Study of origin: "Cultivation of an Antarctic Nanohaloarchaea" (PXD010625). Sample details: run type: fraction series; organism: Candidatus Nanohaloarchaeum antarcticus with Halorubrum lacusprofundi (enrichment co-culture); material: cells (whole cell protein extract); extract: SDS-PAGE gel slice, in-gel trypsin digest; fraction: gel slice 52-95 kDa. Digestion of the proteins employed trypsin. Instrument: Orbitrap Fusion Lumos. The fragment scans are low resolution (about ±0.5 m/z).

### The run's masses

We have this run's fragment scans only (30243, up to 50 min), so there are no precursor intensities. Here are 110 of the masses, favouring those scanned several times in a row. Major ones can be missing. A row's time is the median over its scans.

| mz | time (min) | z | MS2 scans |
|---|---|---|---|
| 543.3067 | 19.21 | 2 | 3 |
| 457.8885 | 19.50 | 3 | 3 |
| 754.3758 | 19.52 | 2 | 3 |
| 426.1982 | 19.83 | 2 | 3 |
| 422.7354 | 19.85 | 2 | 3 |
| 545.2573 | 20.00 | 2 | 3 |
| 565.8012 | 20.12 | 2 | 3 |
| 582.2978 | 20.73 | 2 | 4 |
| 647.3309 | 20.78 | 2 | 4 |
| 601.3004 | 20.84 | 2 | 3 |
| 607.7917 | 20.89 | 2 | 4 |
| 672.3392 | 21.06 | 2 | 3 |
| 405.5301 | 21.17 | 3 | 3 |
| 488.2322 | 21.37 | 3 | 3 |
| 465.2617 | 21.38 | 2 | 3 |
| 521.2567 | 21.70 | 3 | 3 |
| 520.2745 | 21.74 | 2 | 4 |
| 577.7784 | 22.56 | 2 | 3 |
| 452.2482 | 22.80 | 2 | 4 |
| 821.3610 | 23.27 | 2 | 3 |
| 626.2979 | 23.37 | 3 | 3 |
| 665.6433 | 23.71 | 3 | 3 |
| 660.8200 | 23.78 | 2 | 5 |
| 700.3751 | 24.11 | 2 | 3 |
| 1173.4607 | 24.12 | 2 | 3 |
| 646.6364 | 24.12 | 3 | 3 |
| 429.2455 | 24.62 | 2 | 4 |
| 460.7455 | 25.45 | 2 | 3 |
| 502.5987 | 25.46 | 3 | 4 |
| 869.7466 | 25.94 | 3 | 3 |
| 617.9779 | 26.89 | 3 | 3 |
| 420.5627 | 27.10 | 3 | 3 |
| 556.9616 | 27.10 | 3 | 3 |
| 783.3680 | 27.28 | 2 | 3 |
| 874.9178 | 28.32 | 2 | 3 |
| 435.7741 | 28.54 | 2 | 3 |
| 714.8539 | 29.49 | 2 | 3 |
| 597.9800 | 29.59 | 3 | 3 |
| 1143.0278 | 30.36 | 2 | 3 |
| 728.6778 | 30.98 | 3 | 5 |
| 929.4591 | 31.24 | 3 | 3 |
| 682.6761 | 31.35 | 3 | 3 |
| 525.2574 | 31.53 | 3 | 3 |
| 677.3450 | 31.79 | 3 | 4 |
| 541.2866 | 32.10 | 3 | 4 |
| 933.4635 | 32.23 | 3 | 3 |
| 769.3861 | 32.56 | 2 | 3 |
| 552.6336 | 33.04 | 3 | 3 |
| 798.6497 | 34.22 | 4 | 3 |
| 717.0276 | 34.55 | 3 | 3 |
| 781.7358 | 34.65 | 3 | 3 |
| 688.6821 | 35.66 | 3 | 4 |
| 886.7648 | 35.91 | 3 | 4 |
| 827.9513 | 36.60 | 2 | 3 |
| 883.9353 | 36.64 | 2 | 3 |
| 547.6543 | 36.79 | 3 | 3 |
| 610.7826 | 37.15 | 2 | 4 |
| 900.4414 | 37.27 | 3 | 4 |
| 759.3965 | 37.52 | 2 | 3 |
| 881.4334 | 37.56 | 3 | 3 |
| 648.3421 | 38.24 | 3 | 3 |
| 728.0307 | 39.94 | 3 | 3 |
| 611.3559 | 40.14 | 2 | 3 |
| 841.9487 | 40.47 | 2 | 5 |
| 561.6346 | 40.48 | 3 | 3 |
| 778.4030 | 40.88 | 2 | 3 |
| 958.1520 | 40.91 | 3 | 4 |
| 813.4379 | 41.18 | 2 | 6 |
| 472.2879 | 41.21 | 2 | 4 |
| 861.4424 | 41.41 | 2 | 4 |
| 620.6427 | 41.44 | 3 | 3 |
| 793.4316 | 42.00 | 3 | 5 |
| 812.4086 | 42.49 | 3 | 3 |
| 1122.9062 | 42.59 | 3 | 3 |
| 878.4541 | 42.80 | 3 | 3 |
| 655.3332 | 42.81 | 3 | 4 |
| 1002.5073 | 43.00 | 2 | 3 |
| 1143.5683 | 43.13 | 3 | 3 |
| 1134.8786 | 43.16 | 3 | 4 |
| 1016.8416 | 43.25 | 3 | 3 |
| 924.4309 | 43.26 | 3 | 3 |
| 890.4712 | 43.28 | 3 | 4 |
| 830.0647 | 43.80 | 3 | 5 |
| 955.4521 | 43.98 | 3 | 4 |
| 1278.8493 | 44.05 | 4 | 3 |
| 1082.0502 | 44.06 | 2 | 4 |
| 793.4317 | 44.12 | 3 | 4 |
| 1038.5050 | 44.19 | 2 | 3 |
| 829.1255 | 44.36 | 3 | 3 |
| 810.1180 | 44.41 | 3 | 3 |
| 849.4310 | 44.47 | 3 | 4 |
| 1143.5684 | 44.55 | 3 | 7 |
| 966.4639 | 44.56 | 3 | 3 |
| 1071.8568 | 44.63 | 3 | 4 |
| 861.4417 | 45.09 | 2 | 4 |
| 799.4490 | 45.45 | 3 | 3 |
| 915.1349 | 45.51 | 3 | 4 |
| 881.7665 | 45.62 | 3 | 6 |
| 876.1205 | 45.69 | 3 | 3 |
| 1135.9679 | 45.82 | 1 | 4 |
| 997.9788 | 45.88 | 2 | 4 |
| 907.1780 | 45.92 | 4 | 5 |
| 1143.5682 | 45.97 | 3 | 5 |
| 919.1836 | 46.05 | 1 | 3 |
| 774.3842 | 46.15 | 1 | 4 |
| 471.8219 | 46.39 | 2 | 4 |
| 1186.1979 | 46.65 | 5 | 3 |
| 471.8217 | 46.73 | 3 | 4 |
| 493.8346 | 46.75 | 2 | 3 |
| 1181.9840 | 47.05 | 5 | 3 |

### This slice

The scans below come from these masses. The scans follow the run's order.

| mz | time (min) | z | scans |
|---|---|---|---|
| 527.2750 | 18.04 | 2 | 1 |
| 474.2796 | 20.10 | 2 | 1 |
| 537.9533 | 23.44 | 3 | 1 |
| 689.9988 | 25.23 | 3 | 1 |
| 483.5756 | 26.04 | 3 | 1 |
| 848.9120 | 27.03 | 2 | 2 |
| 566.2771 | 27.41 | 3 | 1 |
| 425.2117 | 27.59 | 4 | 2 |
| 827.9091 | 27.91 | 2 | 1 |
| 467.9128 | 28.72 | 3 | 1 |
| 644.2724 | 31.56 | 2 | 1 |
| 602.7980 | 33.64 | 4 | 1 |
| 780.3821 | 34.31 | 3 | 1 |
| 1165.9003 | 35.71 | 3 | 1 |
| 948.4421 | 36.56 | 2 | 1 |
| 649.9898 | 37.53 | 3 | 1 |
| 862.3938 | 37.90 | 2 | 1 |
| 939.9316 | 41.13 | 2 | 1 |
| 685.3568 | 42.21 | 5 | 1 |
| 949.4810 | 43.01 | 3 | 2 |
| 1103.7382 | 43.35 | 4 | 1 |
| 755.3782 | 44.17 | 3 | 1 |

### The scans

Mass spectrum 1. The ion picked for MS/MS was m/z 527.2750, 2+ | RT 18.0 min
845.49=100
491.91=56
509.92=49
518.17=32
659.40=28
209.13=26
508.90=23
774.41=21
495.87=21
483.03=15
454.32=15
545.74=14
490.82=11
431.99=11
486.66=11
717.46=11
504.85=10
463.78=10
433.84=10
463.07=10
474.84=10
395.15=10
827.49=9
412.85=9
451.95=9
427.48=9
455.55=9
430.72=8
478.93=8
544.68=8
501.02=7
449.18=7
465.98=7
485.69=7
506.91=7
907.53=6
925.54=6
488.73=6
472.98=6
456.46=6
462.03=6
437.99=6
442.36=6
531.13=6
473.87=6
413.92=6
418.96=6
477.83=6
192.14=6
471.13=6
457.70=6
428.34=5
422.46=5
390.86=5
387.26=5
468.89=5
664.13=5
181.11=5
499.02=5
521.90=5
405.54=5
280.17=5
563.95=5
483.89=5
ID: AHADLRNEK, probability 90%
Assignments: 181.11 (a2+); 209.13 (b2+); 280.17 (b3+); 395.15 (b4+); 454.32 (b8++); 491.91 (y8++); 518.17 (precursor-H2O++); 659.40 (y5+); 774.41 (y6+); 827.49 (y7-H2O+); 845.49 (y7+); 907.53 (b8+)

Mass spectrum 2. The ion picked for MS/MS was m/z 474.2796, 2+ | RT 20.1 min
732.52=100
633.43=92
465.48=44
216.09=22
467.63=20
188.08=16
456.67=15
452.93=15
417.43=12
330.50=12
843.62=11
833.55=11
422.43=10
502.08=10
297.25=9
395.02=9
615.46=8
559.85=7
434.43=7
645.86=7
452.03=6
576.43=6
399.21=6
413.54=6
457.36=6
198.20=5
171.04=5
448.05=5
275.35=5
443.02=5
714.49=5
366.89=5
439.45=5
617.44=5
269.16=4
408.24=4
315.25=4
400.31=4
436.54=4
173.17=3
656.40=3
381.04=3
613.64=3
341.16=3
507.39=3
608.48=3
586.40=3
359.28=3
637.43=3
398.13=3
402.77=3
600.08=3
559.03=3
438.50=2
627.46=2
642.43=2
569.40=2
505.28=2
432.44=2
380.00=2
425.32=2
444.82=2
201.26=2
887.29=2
ID: NTVGTSLKK, probability 99%
Assignments: 188.08 (a2+); 198.20 (b2-H2O+); 216.09 (b2+); 275.35 (y2+); 297.25 (b3-H2O+); 315.25 (b3+); 417.43 (y8++); 457.36 (y4-H2O+); 465.48 (precursor-H2O++); 576.43 (y5+); 615.46 (y6-H2O+); 633.43 (y6+); 656.40 (b7-NH3+); 714.49 (y7-H2O+); 732.52 (y7+); 833.55 (y8+)

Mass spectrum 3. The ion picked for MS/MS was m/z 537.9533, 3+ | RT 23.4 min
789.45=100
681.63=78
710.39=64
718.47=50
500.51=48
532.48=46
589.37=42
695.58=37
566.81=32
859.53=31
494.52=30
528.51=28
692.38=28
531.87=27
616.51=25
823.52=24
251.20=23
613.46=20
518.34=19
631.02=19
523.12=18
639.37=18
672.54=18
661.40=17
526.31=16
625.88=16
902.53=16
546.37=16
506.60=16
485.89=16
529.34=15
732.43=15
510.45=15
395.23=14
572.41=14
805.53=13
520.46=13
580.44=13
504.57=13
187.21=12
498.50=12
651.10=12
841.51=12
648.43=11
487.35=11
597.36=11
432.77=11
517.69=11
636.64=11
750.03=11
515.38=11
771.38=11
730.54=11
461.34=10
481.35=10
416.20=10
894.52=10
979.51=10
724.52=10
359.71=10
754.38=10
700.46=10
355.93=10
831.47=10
ID: LHTTADAIAEANTRK, probability 99%
Assignments: 251.20 (b2+); 355.93 (b7++); 395.23 (y7++); 487.35 (y9++); 500.51 (y14+++); 518.34 (y4+); 580.44 (y11++); 589.37 (y5+); 631.02 (y12++); 639.37 (b6+); 681.63 (y13++); 692.38 (b7-H2O+); 700.46 (y6-H2O+); 710.39 (b7+); 718.47 (y6+); 724.52 (b14-H2O++); 750.03 (y14++); 789.45 (y7+); 823.52 (b8+); 894.52 (b9+); 902.53 (y8+)

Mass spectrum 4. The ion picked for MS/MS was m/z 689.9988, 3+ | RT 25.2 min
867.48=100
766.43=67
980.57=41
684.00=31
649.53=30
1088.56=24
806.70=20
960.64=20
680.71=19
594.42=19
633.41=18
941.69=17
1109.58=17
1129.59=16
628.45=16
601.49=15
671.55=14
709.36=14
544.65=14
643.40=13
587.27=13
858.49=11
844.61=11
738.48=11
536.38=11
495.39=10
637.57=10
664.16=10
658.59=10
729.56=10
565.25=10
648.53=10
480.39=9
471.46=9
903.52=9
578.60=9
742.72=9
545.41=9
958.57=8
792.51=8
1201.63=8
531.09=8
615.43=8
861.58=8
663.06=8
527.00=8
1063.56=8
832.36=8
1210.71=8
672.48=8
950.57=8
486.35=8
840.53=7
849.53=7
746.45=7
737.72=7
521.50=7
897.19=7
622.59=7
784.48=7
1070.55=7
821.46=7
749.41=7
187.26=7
ID: DKKNQDETELTGDVNYAK, probability 99%
Assignments: 480.39 (b8++); 486.35 (b4+); 495.39 (y4+); 594.42 (y5+); 601.49 (b10++); 671.55 (b12-H2O++); 680.71 (b12++); 684.00 (precursor-H2O+++); 709.36 (y6+); 749.41 (y7-NH3+); 766.43 (y7+); 844.61 (b15++); 858.49 (b7+); 867.48 (y8+); 980.57 (y9+); 1070.55 (b9-H2O+); 1088.56 (b9+); 1109.58 (y10+); 1201.63 (b10+); 1210.71 (y11+)

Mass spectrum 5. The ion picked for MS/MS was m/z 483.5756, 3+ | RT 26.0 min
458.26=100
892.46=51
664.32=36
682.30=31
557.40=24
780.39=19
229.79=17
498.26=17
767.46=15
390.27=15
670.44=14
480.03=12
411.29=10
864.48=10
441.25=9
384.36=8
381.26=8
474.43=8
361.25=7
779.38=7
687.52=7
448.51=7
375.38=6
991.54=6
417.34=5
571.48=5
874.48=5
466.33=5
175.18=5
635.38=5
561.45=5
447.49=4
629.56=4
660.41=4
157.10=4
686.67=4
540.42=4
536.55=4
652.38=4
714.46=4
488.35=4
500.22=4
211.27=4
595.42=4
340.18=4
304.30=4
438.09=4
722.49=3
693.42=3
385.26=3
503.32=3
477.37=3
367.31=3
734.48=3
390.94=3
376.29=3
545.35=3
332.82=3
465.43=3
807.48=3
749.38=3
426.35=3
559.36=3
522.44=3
ID: DSHASPSPLVPGER, probability 99%
Assignments: 229.79 (y4++); 304.30 (y2+); 340.18 (b3+); 361.25 (y3+); 384.36 (y7++); 390.27 (b8++); 411.29 (b4+); 441.25 (y4-NH3+); 458.26 (y4+); 498.26 (b5+); 557.40 (y5+); 595.42 (b6+); 652.38 (y6-H2O+); 664.32 (b7-H2O+); 670.44 (y6+); 682.30 (b7+); 767.46 (y7+); 779.38 (b8+); 864.48 (a9+); 874.48 (b9-H2O+); 892.46 (b9+); 991.54 (b10+)

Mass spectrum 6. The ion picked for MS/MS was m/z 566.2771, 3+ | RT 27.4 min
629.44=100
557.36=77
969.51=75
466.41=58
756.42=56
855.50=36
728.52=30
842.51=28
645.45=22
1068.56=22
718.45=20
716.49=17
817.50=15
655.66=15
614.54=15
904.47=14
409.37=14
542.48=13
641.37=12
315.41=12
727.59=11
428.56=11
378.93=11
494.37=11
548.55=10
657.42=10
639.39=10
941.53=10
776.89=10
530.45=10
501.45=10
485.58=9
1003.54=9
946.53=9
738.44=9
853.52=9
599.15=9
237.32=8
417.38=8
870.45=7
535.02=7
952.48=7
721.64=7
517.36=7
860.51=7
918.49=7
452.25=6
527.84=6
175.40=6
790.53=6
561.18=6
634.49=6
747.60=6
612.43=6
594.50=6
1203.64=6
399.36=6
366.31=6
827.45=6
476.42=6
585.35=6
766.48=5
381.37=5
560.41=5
ID: VHEQFDVNVYGPHR, probability 99%
Assignments: 237.32 (b2+); 315.41 (y5++); 366.31 (b3+); 378.93 (b6++); 409.37 (y3+); 428.56 (b7++); 466.41 (y4+); 485.58 (b8++); 494.37 (b4+); 535.02 (b9++); 560.41 (precursor-H2O+++); 612.43 (y5-NH3+); 629.44 (y5+); 641.37 (b5+); 657.42 (y11-H2O++); 728.52 (y6+); 738.44 (b6-H2O+); 756.42 (b6+); 790.53 (y13-H2O++); 842.51 (y7+); 855.50 (b7+); 941.53 (y8+); 952.48 (b8-NH3+); 969.51 (b8+); 1068.56 (b9+); 1203.64 (y10+)

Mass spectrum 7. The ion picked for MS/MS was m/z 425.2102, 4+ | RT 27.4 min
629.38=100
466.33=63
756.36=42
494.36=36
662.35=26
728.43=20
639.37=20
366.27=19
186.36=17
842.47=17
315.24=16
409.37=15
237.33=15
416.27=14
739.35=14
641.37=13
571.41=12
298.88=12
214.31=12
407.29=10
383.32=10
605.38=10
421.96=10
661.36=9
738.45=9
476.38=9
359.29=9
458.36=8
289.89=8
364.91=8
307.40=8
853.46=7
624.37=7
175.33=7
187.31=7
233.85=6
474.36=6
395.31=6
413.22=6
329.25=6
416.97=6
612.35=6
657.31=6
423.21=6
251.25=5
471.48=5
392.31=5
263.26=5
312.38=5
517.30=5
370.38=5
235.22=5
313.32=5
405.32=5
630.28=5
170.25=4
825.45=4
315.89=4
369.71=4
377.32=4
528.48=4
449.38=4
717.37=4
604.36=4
ID: VHEQFDVNVYGPHR with an M+1 precursor, probability 99%
Assignments: 175.33 (y1+); 237.33 (b2+); 364.91 (y6++); 366.27 (b3+); 392.31 (y3-NH3+); 409.37 (y3+); 421.96 (y7++); 466.33 (y4+); 471.48 (y8++); 476.38 (b8-H2O++ or b4-H2O+); 494.36 (b4+); 612.35 (y5-NH3+); 624.37 (b5-NH3+); 629.38 (y5+); 630.28 (y5+ iso1); 641.37 (b5+); 728.43 (y6+); 738.45 (b6-H2O+); 739.35 (b6-NH3+); 756.36 (b6+); 825.45 (y7-NH3+); 842.47 (y7+)

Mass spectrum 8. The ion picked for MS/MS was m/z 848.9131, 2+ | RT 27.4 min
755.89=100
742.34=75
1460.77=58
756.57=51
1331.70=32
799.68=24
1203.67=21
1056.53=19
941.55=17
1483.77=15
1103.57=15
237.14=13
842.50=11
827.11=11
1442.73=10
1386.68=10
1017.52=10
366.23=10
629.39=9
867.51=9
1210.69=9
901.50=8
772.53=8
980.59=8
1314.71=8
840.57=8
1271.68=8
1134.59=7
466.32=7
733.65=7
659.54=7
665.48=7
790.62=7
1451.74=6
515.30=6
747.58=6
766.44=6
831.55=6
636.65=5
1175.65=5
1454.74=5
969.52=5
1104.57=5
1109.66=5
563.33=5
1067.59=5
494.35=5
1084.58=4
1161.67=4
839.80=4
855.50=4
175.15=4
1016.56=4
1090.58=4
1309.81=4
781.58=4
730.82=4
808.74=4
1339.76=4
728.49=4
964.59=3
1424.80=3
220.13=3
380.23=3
Same neutral mass as scan 6, in a different charge state and at about the same time. The peaks in common include scan 6's b6+, b7+, b8+, y5+, y6+, y7+, y8+ and y10+.
ID: VHEQFDVNVYGPHR, probability 99%
Assignments: 175.15 (y1+); 220.13 (b2-NH3+); 237.14 (b2+); 366.23 (b3+); 494.35 (b4+); 629.39 (y5+); 728.49 (y6+); 730.82 (y12++); 756.57 (b6+); 799.68 (y13++); 842.50 (y7+); 855.50 (b7+); 941.55 (y8+); 969.52 (b8+); 1056.53 (y9+); 1203.67 (y10+); 1271.68 (b11-NH3+); 1314.71 (y11-NH3+); 1331.70 (y11+); 1442.73 (y12-H2O+); 1460.77 (y12+)

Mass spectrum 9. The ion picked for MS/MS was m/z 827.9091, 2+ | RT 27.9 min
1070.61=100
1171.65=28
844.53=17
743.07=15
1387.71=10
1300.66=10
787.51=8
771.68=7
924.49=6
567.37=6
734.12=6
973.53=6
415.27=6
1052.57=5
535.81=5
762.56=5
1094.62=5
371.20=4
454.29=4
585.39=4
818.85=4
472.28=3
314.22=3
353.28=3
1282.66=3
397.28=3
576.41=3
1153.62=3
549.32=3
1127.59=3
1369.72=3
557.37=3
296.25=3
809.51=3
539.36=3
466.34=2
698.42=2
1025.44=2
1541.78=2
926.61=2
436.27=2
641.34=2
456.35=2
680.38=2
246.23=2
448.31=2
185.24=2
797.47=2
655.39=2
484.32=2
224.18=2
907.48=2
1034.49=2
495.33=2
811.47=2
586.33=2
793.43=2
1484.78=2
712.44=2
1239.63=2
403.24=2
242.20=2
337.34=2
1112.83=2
ID: IGPSETPEGPNC(+57.02)GLVK, probability 99%
Assignments: 246.23 (y2+); 466.34 (b5-H2O+); 484.32 (b5+); 535.81 (y10++); 557.37 (a6+); 567.37 (b6-H2O+); 576.41 (y5+); 585.39 (b6+); 586.33 (b6+ iso1); 743.07 (y14++); 762.56 (y15-H2O++); 771.68 (y15++); 787.51 (y7+); 793.43 (b8-H2O+); 811.47 (b8+); 844.53 (y8+); 973.53 (y9+); 1052.57 (y10-H2O+); 1070.61 (y10+); 1153.62 (y11-H2O+); 1171.65 (y11+); 1239.63 (b12+); 1282.66 (y12-H2O+); 1300.66 (y12+); 1369.72 (y13-H2O+); 1387.71 (y13+); 1541.78 (y15+)

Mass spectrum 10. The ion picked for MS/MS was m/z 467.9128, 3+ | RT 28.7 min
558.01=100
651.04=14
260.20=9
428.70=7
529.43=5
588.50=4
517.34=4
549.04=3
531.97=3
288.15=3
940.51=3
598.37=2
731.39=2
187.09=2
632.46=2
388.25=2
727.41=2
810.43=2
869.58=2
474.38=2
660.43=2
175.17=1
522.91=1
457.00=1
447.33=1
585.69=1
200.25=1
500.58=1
ID: TWGGLRVDEAAAR, probability 99%
Assignments: 175.17 (y1+); 260.20 (a2+); 288.15 (b2+); 388.25 (y4+); 517.34 (y5+); 529.43 (y10++); 549.04 (y11-H2O++); 558.01 (y11++); 632.46 (y6+); 651.04 (y12++); 731.39 (y7+)

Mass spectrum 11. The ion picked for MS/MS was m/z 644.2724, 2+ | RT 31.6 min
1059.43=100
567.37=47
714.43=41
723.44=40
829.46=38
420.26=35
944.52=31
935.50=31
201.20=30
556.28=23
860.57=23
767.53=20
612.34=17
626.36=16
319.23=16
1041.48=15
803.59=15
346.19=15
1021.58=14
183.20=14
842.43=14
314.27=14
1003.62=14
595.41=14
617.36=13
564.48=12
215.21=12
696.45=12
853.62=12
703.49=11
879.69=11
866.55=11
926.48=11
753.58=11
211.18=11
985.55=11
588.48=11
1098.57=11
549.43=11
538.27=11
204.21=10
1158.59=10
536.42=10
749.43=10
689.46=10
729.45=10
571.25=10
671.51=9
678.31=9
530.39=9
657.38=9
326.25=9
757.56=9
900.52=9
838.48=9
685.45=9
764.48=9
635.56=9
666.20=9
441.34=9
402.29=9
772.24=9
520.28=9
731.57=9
ID: EVDDDFFTDGK, probability 99%
Assignments: 201.20 (a2+); 204.21 (y2+); 211.18 (b2-H2O+); 319.23 (y3+); 326.25 (b3-H2O+); 402.29 (y4-H2O+); 420.26 (y4+); 530.39 (y9++); 556.28 (b5-H2O+); 567.37 (y5+); 635.56 (precursor-H2O++); 696.45 (y6-H2O+); 714.43 (y6+); 829.46 (y7+); 926.48 (y8-H2O+); 944.52 (y8+); 1041.48 (y9-H2O+); 1059.43 (y9+); 1158.59 (y10+)

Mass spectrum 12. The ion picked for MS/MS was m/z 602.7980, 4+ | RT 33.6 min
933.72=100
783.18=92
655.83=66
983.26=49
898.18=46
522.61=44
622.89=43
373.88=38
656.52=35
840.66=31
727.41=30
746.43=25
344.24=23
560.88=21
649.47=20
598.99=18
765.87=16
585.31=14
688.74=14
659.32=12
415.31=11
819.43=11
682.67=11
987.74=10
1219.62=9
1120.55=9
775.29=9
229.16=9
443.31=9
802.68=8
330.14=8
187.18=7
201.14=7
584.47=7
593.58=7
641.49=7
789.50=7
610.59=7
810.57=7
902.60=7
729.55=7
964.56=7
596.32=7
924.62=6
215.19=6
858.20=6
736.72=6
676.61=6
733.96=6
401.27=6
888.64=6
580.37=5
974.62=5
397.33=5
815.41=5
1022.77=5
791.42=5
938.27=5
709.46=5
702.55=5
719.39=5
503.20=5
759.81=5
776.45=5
ID: LDDVVADDPWLREHPPTFER with an M+1 precursor, probability 99%
Assignments: 201.14 (a2+); 229.16 (b2+); 344.24 (b3+); 373.88 (y6++); 415.31 (a4+); 443.31 (b4+); 522.61 (y12+++); 560.88 (y13+++); 598.99 (y14+++); 622.89 (y15+++); 641.49 (y10++); 649.47 (y5+); 655.83 (y16+++); 727.41 (y18+++); 746.43 (y6+); 783.18 (y12++); 815.41 (a8+); 840.66 (y13++); 898.18 (y14++); 924.62 (y15-H2O++); 933.72 (y15++); 983.26 (y16++)

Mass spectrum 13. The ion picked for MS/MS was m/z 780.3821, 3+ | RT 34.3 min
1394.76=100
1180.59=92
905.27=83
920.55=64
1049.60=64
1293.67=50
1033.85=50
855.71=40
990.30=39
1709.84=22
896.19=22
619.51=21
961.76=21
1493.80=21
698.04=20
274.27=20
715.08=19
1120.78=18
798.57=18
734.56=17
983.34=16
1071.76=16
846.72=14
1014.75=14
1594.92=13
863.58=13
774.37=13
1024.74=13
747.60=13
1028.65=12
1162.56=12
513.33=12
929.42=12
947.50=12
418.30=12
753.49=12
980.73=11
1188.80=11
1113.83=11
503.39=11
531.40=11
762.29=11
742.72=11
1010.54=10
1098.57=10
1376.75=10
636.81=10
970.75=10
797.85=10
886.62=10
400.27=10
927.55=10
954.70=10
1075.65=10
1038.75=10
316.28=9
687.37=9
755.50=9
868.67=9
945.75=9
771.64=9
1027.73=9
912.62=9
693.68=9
ID: SGESGIVDTVTLMEGEDGSKLSK, probability 99%
Assignments: 274.27 (b3+); 400.27 (b5-H2O+); 418.30 (b5+); 513.33 (b6-H2O+); 531.40 (b6+); 619.51 (y6+); 698.04 (y13++); 734.56 (y7+); 747.60 (y14++); 797.85 (y15++); 855.71 (y16++); 863.58 (y8+); 896.19 (y17-H2O++); 905.27 (y17++); 920.55 (y9+); 927.55 (b10-H2O+); 961.76 (y18++); 990.30 (y19++); 1024.74 (y20-H2O++); 1033.85 (y20++); 1049.60 (y10+); 1180.59 (y11+); 1293.67 (y12+); 1376.75 (y13-H2O+); 1394.76 (y13+); 1493.80 (y14+); 1594.92 (y15+); 1709.84 (y16+)

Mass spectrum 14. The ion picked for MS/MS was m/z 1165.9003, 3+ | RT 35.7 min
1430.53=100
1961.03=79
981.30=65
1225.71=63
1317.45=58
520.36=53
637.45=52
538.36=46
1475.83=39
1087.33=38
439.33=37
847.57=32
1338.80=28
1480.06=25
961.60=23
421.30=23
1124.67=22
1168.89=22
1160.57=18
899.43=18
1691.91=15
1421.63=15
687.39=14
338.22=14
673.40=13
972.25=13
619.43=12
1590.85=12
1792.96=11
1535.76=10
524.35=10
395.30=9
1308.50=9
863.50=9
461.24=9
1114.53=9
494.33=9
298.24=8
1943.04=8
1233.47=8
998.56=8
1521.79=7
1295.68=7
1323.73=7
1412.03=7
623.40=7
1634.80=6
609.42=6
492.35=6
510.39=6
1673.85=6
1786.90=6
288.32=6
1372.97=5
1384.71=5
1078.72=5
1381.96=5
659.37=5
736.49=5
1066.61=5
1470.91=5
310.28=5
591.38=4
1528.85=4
ID: (+42.01)-ASHTVVPEPAEYPDPATTDHITYNPSFVELR, probability 99%
Assignments: 288.32 (y2+); 310.28 (a3+); 338.22 (b3+); 421.30 (b4-H2O+); 439.33 (b4+); 510.39 (a5+); 520.36 (b5-H2O+); 538.36 (b5+); 609.42 (a6+); 619.43 (b6-H2O+); 637.45 (b6+); 847.57 (y7+); 863.50 (b8+); 961.60 (y8+); 972.25 (y17-H2O++); 981.30 (y17++); 1087.33 (y19++); 1124.67 (y9+); 1160.57 (b11+); 1168.89 (y20++); 1225.71 (y10+); 1233.47 (y21++); 1295.68 (a12+); 1317.45 (y23++); 1323.73 (b12+); 1338.80 (y11+); 1372.97 (y24-H2O++); 1381.96 (y24++); 1430.53 (y25++); 1470.91 (y26-H2O++); 1475.83 (y12+); 1480.06 (y26++); 1535.76 (b14+); 1590.85 (y13+); 1673.85 (y14-H2O+); 1691.91 (y14+); 1786.90 (b17-H2O+); 1792.96 (y15+); 1943.04 (y17-H2O+); 1961.03 (y17+)

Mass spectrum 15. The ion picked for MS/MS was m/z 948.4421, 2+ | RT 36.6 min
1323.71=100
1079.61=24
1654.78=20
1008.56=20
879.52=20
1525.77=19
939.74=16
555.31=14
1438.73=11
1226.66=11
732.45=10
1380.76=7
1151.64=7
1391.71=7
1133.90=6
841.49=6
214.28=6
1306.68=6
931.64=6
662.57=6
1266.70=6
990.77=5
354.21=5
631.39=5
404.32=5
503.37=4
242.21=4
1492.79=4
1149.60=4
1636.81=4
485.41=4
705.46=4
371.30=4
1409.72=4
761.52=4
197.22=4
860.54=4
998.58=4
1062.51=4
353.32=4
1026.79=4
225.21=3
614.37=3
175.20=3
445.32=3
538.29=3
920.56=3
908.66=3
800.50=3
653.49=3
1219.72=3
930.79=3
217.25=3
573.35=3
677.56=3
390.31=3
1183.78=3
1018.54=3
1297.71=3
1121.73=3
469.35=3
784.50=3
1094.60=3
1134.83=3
ID: QLESDPFAEFTQVNDR, probability 99%
Assignments: 175.20 (y1+); 214.28 (a2+); 225.21 (b2-NH3+); 242.21 (b2+); 353.32 (b3-H2O+); 354.21 (b3-NH3+); 371.30 (b3+); 404.32 (y3+); 485.41 (y4-H2O+); 503.37 (y4+); 555.31 (b5-H2O+); 573.35 (b5+); 614.37 (y5-NH3+); 631.39 (y5+); 662.57 (y11++); 732.45 (y6+); 800.50 (b7-NH3+); 860.54 (a8+); 879.52 (y7+); 939.74 (precursor-H2O++); 1008.56 (y8+); 1062.51 (y9-NH3+); 1079.61 (y9+); 1226.66 (y10+); 1306.68 (y11-NH3+); 1323.71 (y11+); 1438.73 (y12+); 1492.79 (b13+); 1525.77 (y13+); 1636.81 (y14-H2O+); 1654.78 (y14+)

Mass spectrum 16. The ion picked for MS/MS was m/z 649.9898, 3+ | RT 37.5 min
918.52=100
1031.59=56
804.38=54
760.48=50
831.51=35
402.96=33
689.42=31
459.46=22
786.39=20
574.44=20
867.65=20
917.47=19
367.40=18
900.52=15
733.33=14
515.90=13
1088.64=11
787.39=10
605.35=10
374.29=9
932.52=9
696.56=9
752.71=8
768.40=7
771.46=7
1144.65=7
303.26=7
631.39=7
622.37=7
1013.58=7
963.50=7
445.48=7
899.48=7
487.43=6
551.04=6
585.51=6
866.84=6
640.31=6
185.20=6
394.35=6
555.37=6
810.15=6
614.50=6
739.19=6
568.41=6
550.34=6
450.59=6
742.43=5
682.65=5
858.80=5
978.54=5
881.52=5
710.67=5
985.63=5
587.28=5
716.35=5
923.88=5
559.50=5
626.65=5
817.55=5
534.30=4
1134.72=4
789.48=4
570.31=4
ID: QC(+57.02)ASSAQAIISAADSIAAGR, probability 99%
Assignments: 303.26 (y3+); 367.40 (b7++); 374.29 (y4+); 402.96 (b8++); 459.46 (b9++ or y10++); 487.43 (y5+); 515.90 (b10++); 534.30 (b5+); 550.34 (b11-H2O++); 559.50 (b11++); 574.44 (y6+); 587.28 (b6-H2O+); 605.35 (b6+); 689.42 (y7+); 716.35 (b7-NH3+); 733.33 (b7+); 760.48 (y8+); 786.39 (b8-H2O+); 804.38 (b8+); 831.51 (y9+); 899.48 (b9-H2O+); 900.52 (y10-H2O+ or b9-NH3+); 917.47 (b9+); 918.52 (y10+); 1031.59 (y11+); 1144.65 (y12+)

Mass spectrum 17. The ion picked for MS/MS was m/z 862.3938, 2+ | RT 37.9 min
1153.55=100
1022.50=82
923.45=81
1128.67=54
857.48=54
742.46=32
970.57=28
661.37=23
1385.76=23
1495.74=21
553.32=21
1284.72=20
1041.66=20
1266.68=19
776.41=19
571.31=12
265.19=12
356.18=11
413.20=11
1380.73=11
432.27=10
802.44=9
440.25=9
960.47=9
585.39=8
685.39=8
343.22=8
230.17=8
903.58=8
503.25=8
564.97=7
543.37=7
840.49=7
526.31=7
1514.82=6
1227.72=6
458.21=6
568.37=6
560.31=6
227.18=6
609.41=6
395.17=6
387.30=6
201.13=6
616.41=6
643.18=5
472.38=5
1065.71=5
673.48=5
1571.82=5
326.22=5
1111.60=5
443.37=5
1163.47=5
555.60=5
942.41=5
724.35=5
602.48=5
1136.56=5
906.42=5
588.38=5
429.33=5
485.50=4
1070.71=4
ID: EVDNLMVFDNDAWR, probability 99%
Assignments: 201.13 (a2+); 326.22 (b3-H2O+); 343.22 (y2-H2O+); 432.27 (y3+); 440.25 (b4-H2O+); 458.21 (b4+); 543.37 (a5+); 553.32 (b5-H2O+); 571.31 (b5+); 661.37 (y5+); 685.39 (b6-NH3+); 776.41 (y6+); 906.42 (y7-NH3+); 923.45 (y7+); 1022.50 (y8+); 1136.56 (y9-NH3+); 1153.55 (y9+); 1266.68 (y10+); 1380.73 (y11+); 1495.74 (y12+)

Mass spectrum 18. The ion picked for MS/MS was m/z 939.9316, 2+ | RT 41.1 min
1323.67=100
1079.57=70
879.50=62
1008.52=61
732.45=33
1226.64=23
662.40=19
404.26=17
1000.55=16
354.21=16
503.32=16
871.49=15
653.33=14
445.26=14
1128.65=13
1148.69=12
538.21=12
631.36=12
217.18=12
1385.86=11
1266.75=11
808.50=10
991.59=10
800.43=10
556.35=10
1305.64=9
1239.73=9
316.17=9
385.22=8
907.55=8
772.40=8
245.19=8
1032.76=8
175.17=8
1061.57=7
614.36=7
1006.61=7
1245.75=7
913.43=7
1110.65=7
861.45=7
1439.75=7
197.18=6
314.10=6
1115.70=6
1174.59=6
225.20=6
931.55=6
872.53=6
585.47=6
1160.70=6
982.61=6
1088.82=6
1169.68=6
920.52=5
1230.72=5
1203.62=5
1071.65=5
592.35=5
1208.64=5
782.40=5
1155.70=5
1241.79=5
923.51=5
Compared with scan 15, the neutral mass is about 17.02 Da lighter. Shared peaks include scan 15's y5+, y6+, y7+, y8+, y9+, y10+, y11+ and y11++. Moved by the same mass: scan 15's b2+ to 225.20, b3+ to 354.21, b5+ to 556.35.
ID: (-17.03)-QLESDPFAEFTQVNDR, probability 99%
Assignments: 175.17 (y1+); 197.18 (a2+); 225.20 (b2+); 354.21 (b3+); 404.26 (y3+); 503.32 (y4+); 538.21 (b5-H2O+); 556.35 (b5+); 614.36 (y5-NH3+); 631.36 (y5+); 653.33 (b6+); 662.40 (y11++); 732.45 (y6+); 772.40 (a7+); 782.40 (b7-H2O+); 800.43 (b7+); 861.45 (y7-H2O+); 871.49 (b8+); 872.53 (b8+ iso1); 879.50 (y7+); 982.61 (b9-H2O+); 991.59 (y8-NH3+); 1000.55 (b9+); 1008.52 (y8+); 1061.57 (y9-H2O+); 1079.57 (y9+); 1208.64 (y10-H2O+); 1226.64 (y10+); 1230.72 (b11-H2O+); 1305.64 (y11-H2O+); 1323.67 (y11+)

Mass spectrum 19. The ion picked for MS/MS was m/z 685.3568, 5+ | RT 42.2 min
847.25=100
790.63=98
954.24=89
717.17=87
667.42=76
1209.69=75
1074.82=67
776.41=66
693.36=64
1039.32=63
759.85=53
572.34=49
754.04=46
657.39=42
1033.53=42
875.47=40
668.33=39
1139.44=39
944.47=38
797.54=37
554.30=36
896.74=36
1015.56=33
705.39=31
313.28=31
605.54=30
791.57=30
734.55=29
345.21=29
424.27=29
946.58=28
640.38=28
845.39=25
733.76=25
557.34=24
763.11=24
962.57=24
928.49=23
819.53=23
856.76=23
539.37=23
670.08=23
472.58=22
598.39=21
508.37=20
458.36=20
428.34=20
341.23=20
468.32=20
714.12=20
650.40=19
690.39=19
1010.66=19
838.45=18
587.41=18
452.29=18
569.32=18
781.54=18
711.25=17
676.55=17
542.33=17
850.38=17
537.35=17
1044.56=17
ID: FHEQYAVSALEAGLDVLLEKPLAHTVESAER, probability 99%
Assignments: 542.33 (b4+); 598.39 (y16+++); 605.54 (y11++); 690.39 (y6+); 705.39 (b5+); 717.17 (y20+++); 759.85 (y21+++); 776.41 (b6+); 790.63 (y14++); 797.54 (y22+++); 847.25 (y15++); 850.38 (y24+++); 875.47 (b7+); 896.74 (y16++); 928.49 (y8+); 944.47 (b8-H2O+); 954.24 (y17++); 962.57 (b8+); 1010.66 (y18++); 1015.56 (b9-H2O+); 1033.53 (b9+); 1039.32 (y19++); 1074.82 (y20++); 1139.44 (y21++); 1209.69 (y11+)

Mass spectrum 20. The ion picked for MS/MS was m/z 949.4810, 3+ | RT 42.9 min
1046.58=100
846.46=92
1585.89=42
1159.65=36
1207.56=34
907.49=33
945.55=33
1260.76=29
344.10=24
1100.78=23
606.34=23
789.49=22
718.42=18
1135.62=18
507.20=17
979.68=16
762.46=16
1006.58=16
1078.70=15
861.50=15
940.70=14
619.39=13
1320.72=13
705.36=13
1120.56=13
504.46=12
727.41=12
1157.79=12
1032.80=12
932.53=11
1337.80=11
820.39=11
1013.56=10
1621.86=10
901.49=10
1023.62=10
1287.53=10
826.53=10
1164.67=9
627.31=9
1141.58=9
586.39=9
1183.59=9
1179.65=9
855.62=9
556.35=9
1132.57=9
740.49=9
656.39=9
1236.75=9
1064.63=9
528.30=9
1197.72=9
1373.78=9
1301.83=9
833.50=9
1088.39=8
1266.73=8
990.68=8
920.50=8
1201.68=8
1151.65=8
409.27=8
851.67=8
ID: DLDYVVGVAEAEPDLTITVGAVDTLDR, probability 99%
Assignments: 344.10 (b3+); 504.46 (y4+); 507.20 (b4+); 606.34 (b5+); 619.39 (y5+); 705.36 (b6+); 718.42 (y6+); 762.46 (b7+); 789.49 (y7+); 833.50 (a8+); 846.46 (y8+); 861.50 (b8+); 932.53 (b9+); 945.55 (y9+); 1046.58 (y10+); 1132.57 (b11+); 1159.65 (y11+); 1260.76 (y12+); 1373.78 (y13+); 1585.89 (y15+)

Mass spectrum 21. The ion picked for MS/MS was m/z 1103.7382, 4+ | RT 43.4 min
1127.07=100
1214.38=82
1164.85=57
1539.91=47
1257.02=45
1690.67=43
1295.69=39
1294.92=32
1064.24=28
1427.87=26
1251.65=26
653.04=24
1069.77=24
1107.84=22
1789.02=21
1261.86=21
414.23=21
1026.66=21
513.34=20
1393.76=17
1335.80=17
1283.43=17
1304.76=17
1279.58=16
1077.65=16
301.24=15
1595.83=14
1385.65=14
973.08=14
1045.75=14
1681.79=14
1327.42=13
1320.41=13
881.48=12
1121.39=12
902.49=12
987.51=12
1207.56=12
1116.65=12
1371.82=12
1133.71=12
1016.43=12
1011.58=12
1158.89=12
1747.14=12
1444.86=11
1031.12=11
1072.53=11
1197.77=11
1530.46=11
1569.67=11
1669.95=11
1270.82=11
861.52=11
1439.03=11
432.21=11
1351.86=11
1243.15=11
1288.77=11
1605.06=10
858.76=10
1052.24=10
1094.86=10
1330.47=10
ID: no peptide assigned

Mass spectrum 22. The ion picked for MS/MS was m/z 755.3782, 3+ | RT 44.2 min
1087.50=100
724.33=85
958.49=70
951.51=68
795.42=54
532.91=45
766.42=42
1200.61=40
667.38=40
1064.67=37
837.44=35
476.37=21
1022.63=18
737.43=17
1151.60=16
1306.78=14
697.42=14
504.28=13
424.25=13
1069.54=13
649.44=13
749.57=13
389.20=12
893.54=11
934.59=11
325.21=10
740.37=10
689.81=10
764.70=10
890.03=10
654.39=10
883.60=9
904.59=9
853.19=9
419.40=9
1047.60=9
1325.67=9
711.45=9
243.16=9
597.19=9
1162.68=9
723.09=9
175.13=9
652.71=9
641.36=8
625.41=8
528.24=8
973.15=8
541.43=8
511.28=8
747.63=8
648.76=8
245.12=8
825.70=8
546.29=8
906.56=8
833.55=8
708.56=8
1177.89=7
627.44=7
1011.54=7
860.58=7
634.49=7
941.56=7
ID: NPIVGDAVANLLEYAGYDVDR, probability 99%
Assignments: 175.13 (y1+); 325.21 (b3+); 389.20 (y3+); 419.40 (b9++); 424.25 (b4+); 476.37 (b10++); 504.28 (y4+); 532.91 (b11++); 667.38 (y5+ or b7+); 724.33 (y6+); 766.42 (b8+); 795.42 (y7+); 837.44 (b9+); 883.60 (y16-H2O++); 941.56 (y8-NH3+); 951.51 (b10+); 958.49 (y8+); 1047.60 (b11-NH3+); 1064.67 (b11+); 1069.54 (y9-H2O+); 1087.50 (y9+); 1177.89 (b12+); 1200.61 (y10+); 1306.78 (b13+)

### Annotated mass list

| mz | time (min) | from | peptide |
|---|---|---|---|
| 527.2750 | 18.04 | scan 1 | AHADLRNEK |
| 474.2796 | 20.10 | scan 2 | NTVGTSLKK |
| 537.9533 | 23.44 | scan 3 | LHTTADAIAEANTRK |
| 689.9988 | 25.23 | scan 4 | DKKNQDETELTGDVNYAK |
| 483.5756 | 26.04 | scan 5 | DSHASPSPLVPGER |
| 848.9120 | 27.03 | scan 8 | VHEQFDVNVYGPHR |
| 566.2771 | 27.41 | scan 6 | VHEQFDVNVYGPHR |
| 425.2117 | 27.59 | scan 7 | VHEQFDVNVYGPHR with an M+1 precursor |
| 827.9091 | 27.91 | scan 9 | IGPSETPEGPNC(+57.02)GLVK |
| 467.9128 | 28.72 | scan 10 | TWGGLRVDEAAAR |
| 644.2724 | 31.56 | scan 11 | EVDDDFFTDGK |
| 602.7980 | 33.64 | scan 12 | LDDVVADDPWLREHPPTFER with an M+1 precursor |
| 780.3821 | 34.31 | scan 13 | SGESGIVDTVTLMEGEDGSKLSK |
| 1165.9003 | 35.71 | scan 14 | (+42.01)-ASHTVVPEPAEYPDPATTDHITYNPSFVELR |
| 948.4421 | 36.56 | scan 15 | QLESDPFAEFTQVNDR |
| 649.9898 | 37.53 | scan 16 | QC(+57.02)ASSAQAIISAADSIAAGR |
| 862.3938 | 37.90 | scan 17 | EVDNLMVFDNDAWR |
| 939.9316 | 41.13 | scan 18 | (-17.03)-QLESDPFAEFTQVNDR |
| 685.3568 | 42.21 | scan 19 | FHEQYAVSALEAGLDVLLEKPLAHTVESAER |
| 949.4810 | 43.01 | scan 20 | DLDYVVGVAEAEPDLTITVGAVDTLDR |
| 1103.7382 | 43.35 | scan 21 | unknown |
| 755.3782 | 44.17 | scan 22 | NPIVGDAVANLLEYAGYDVDR |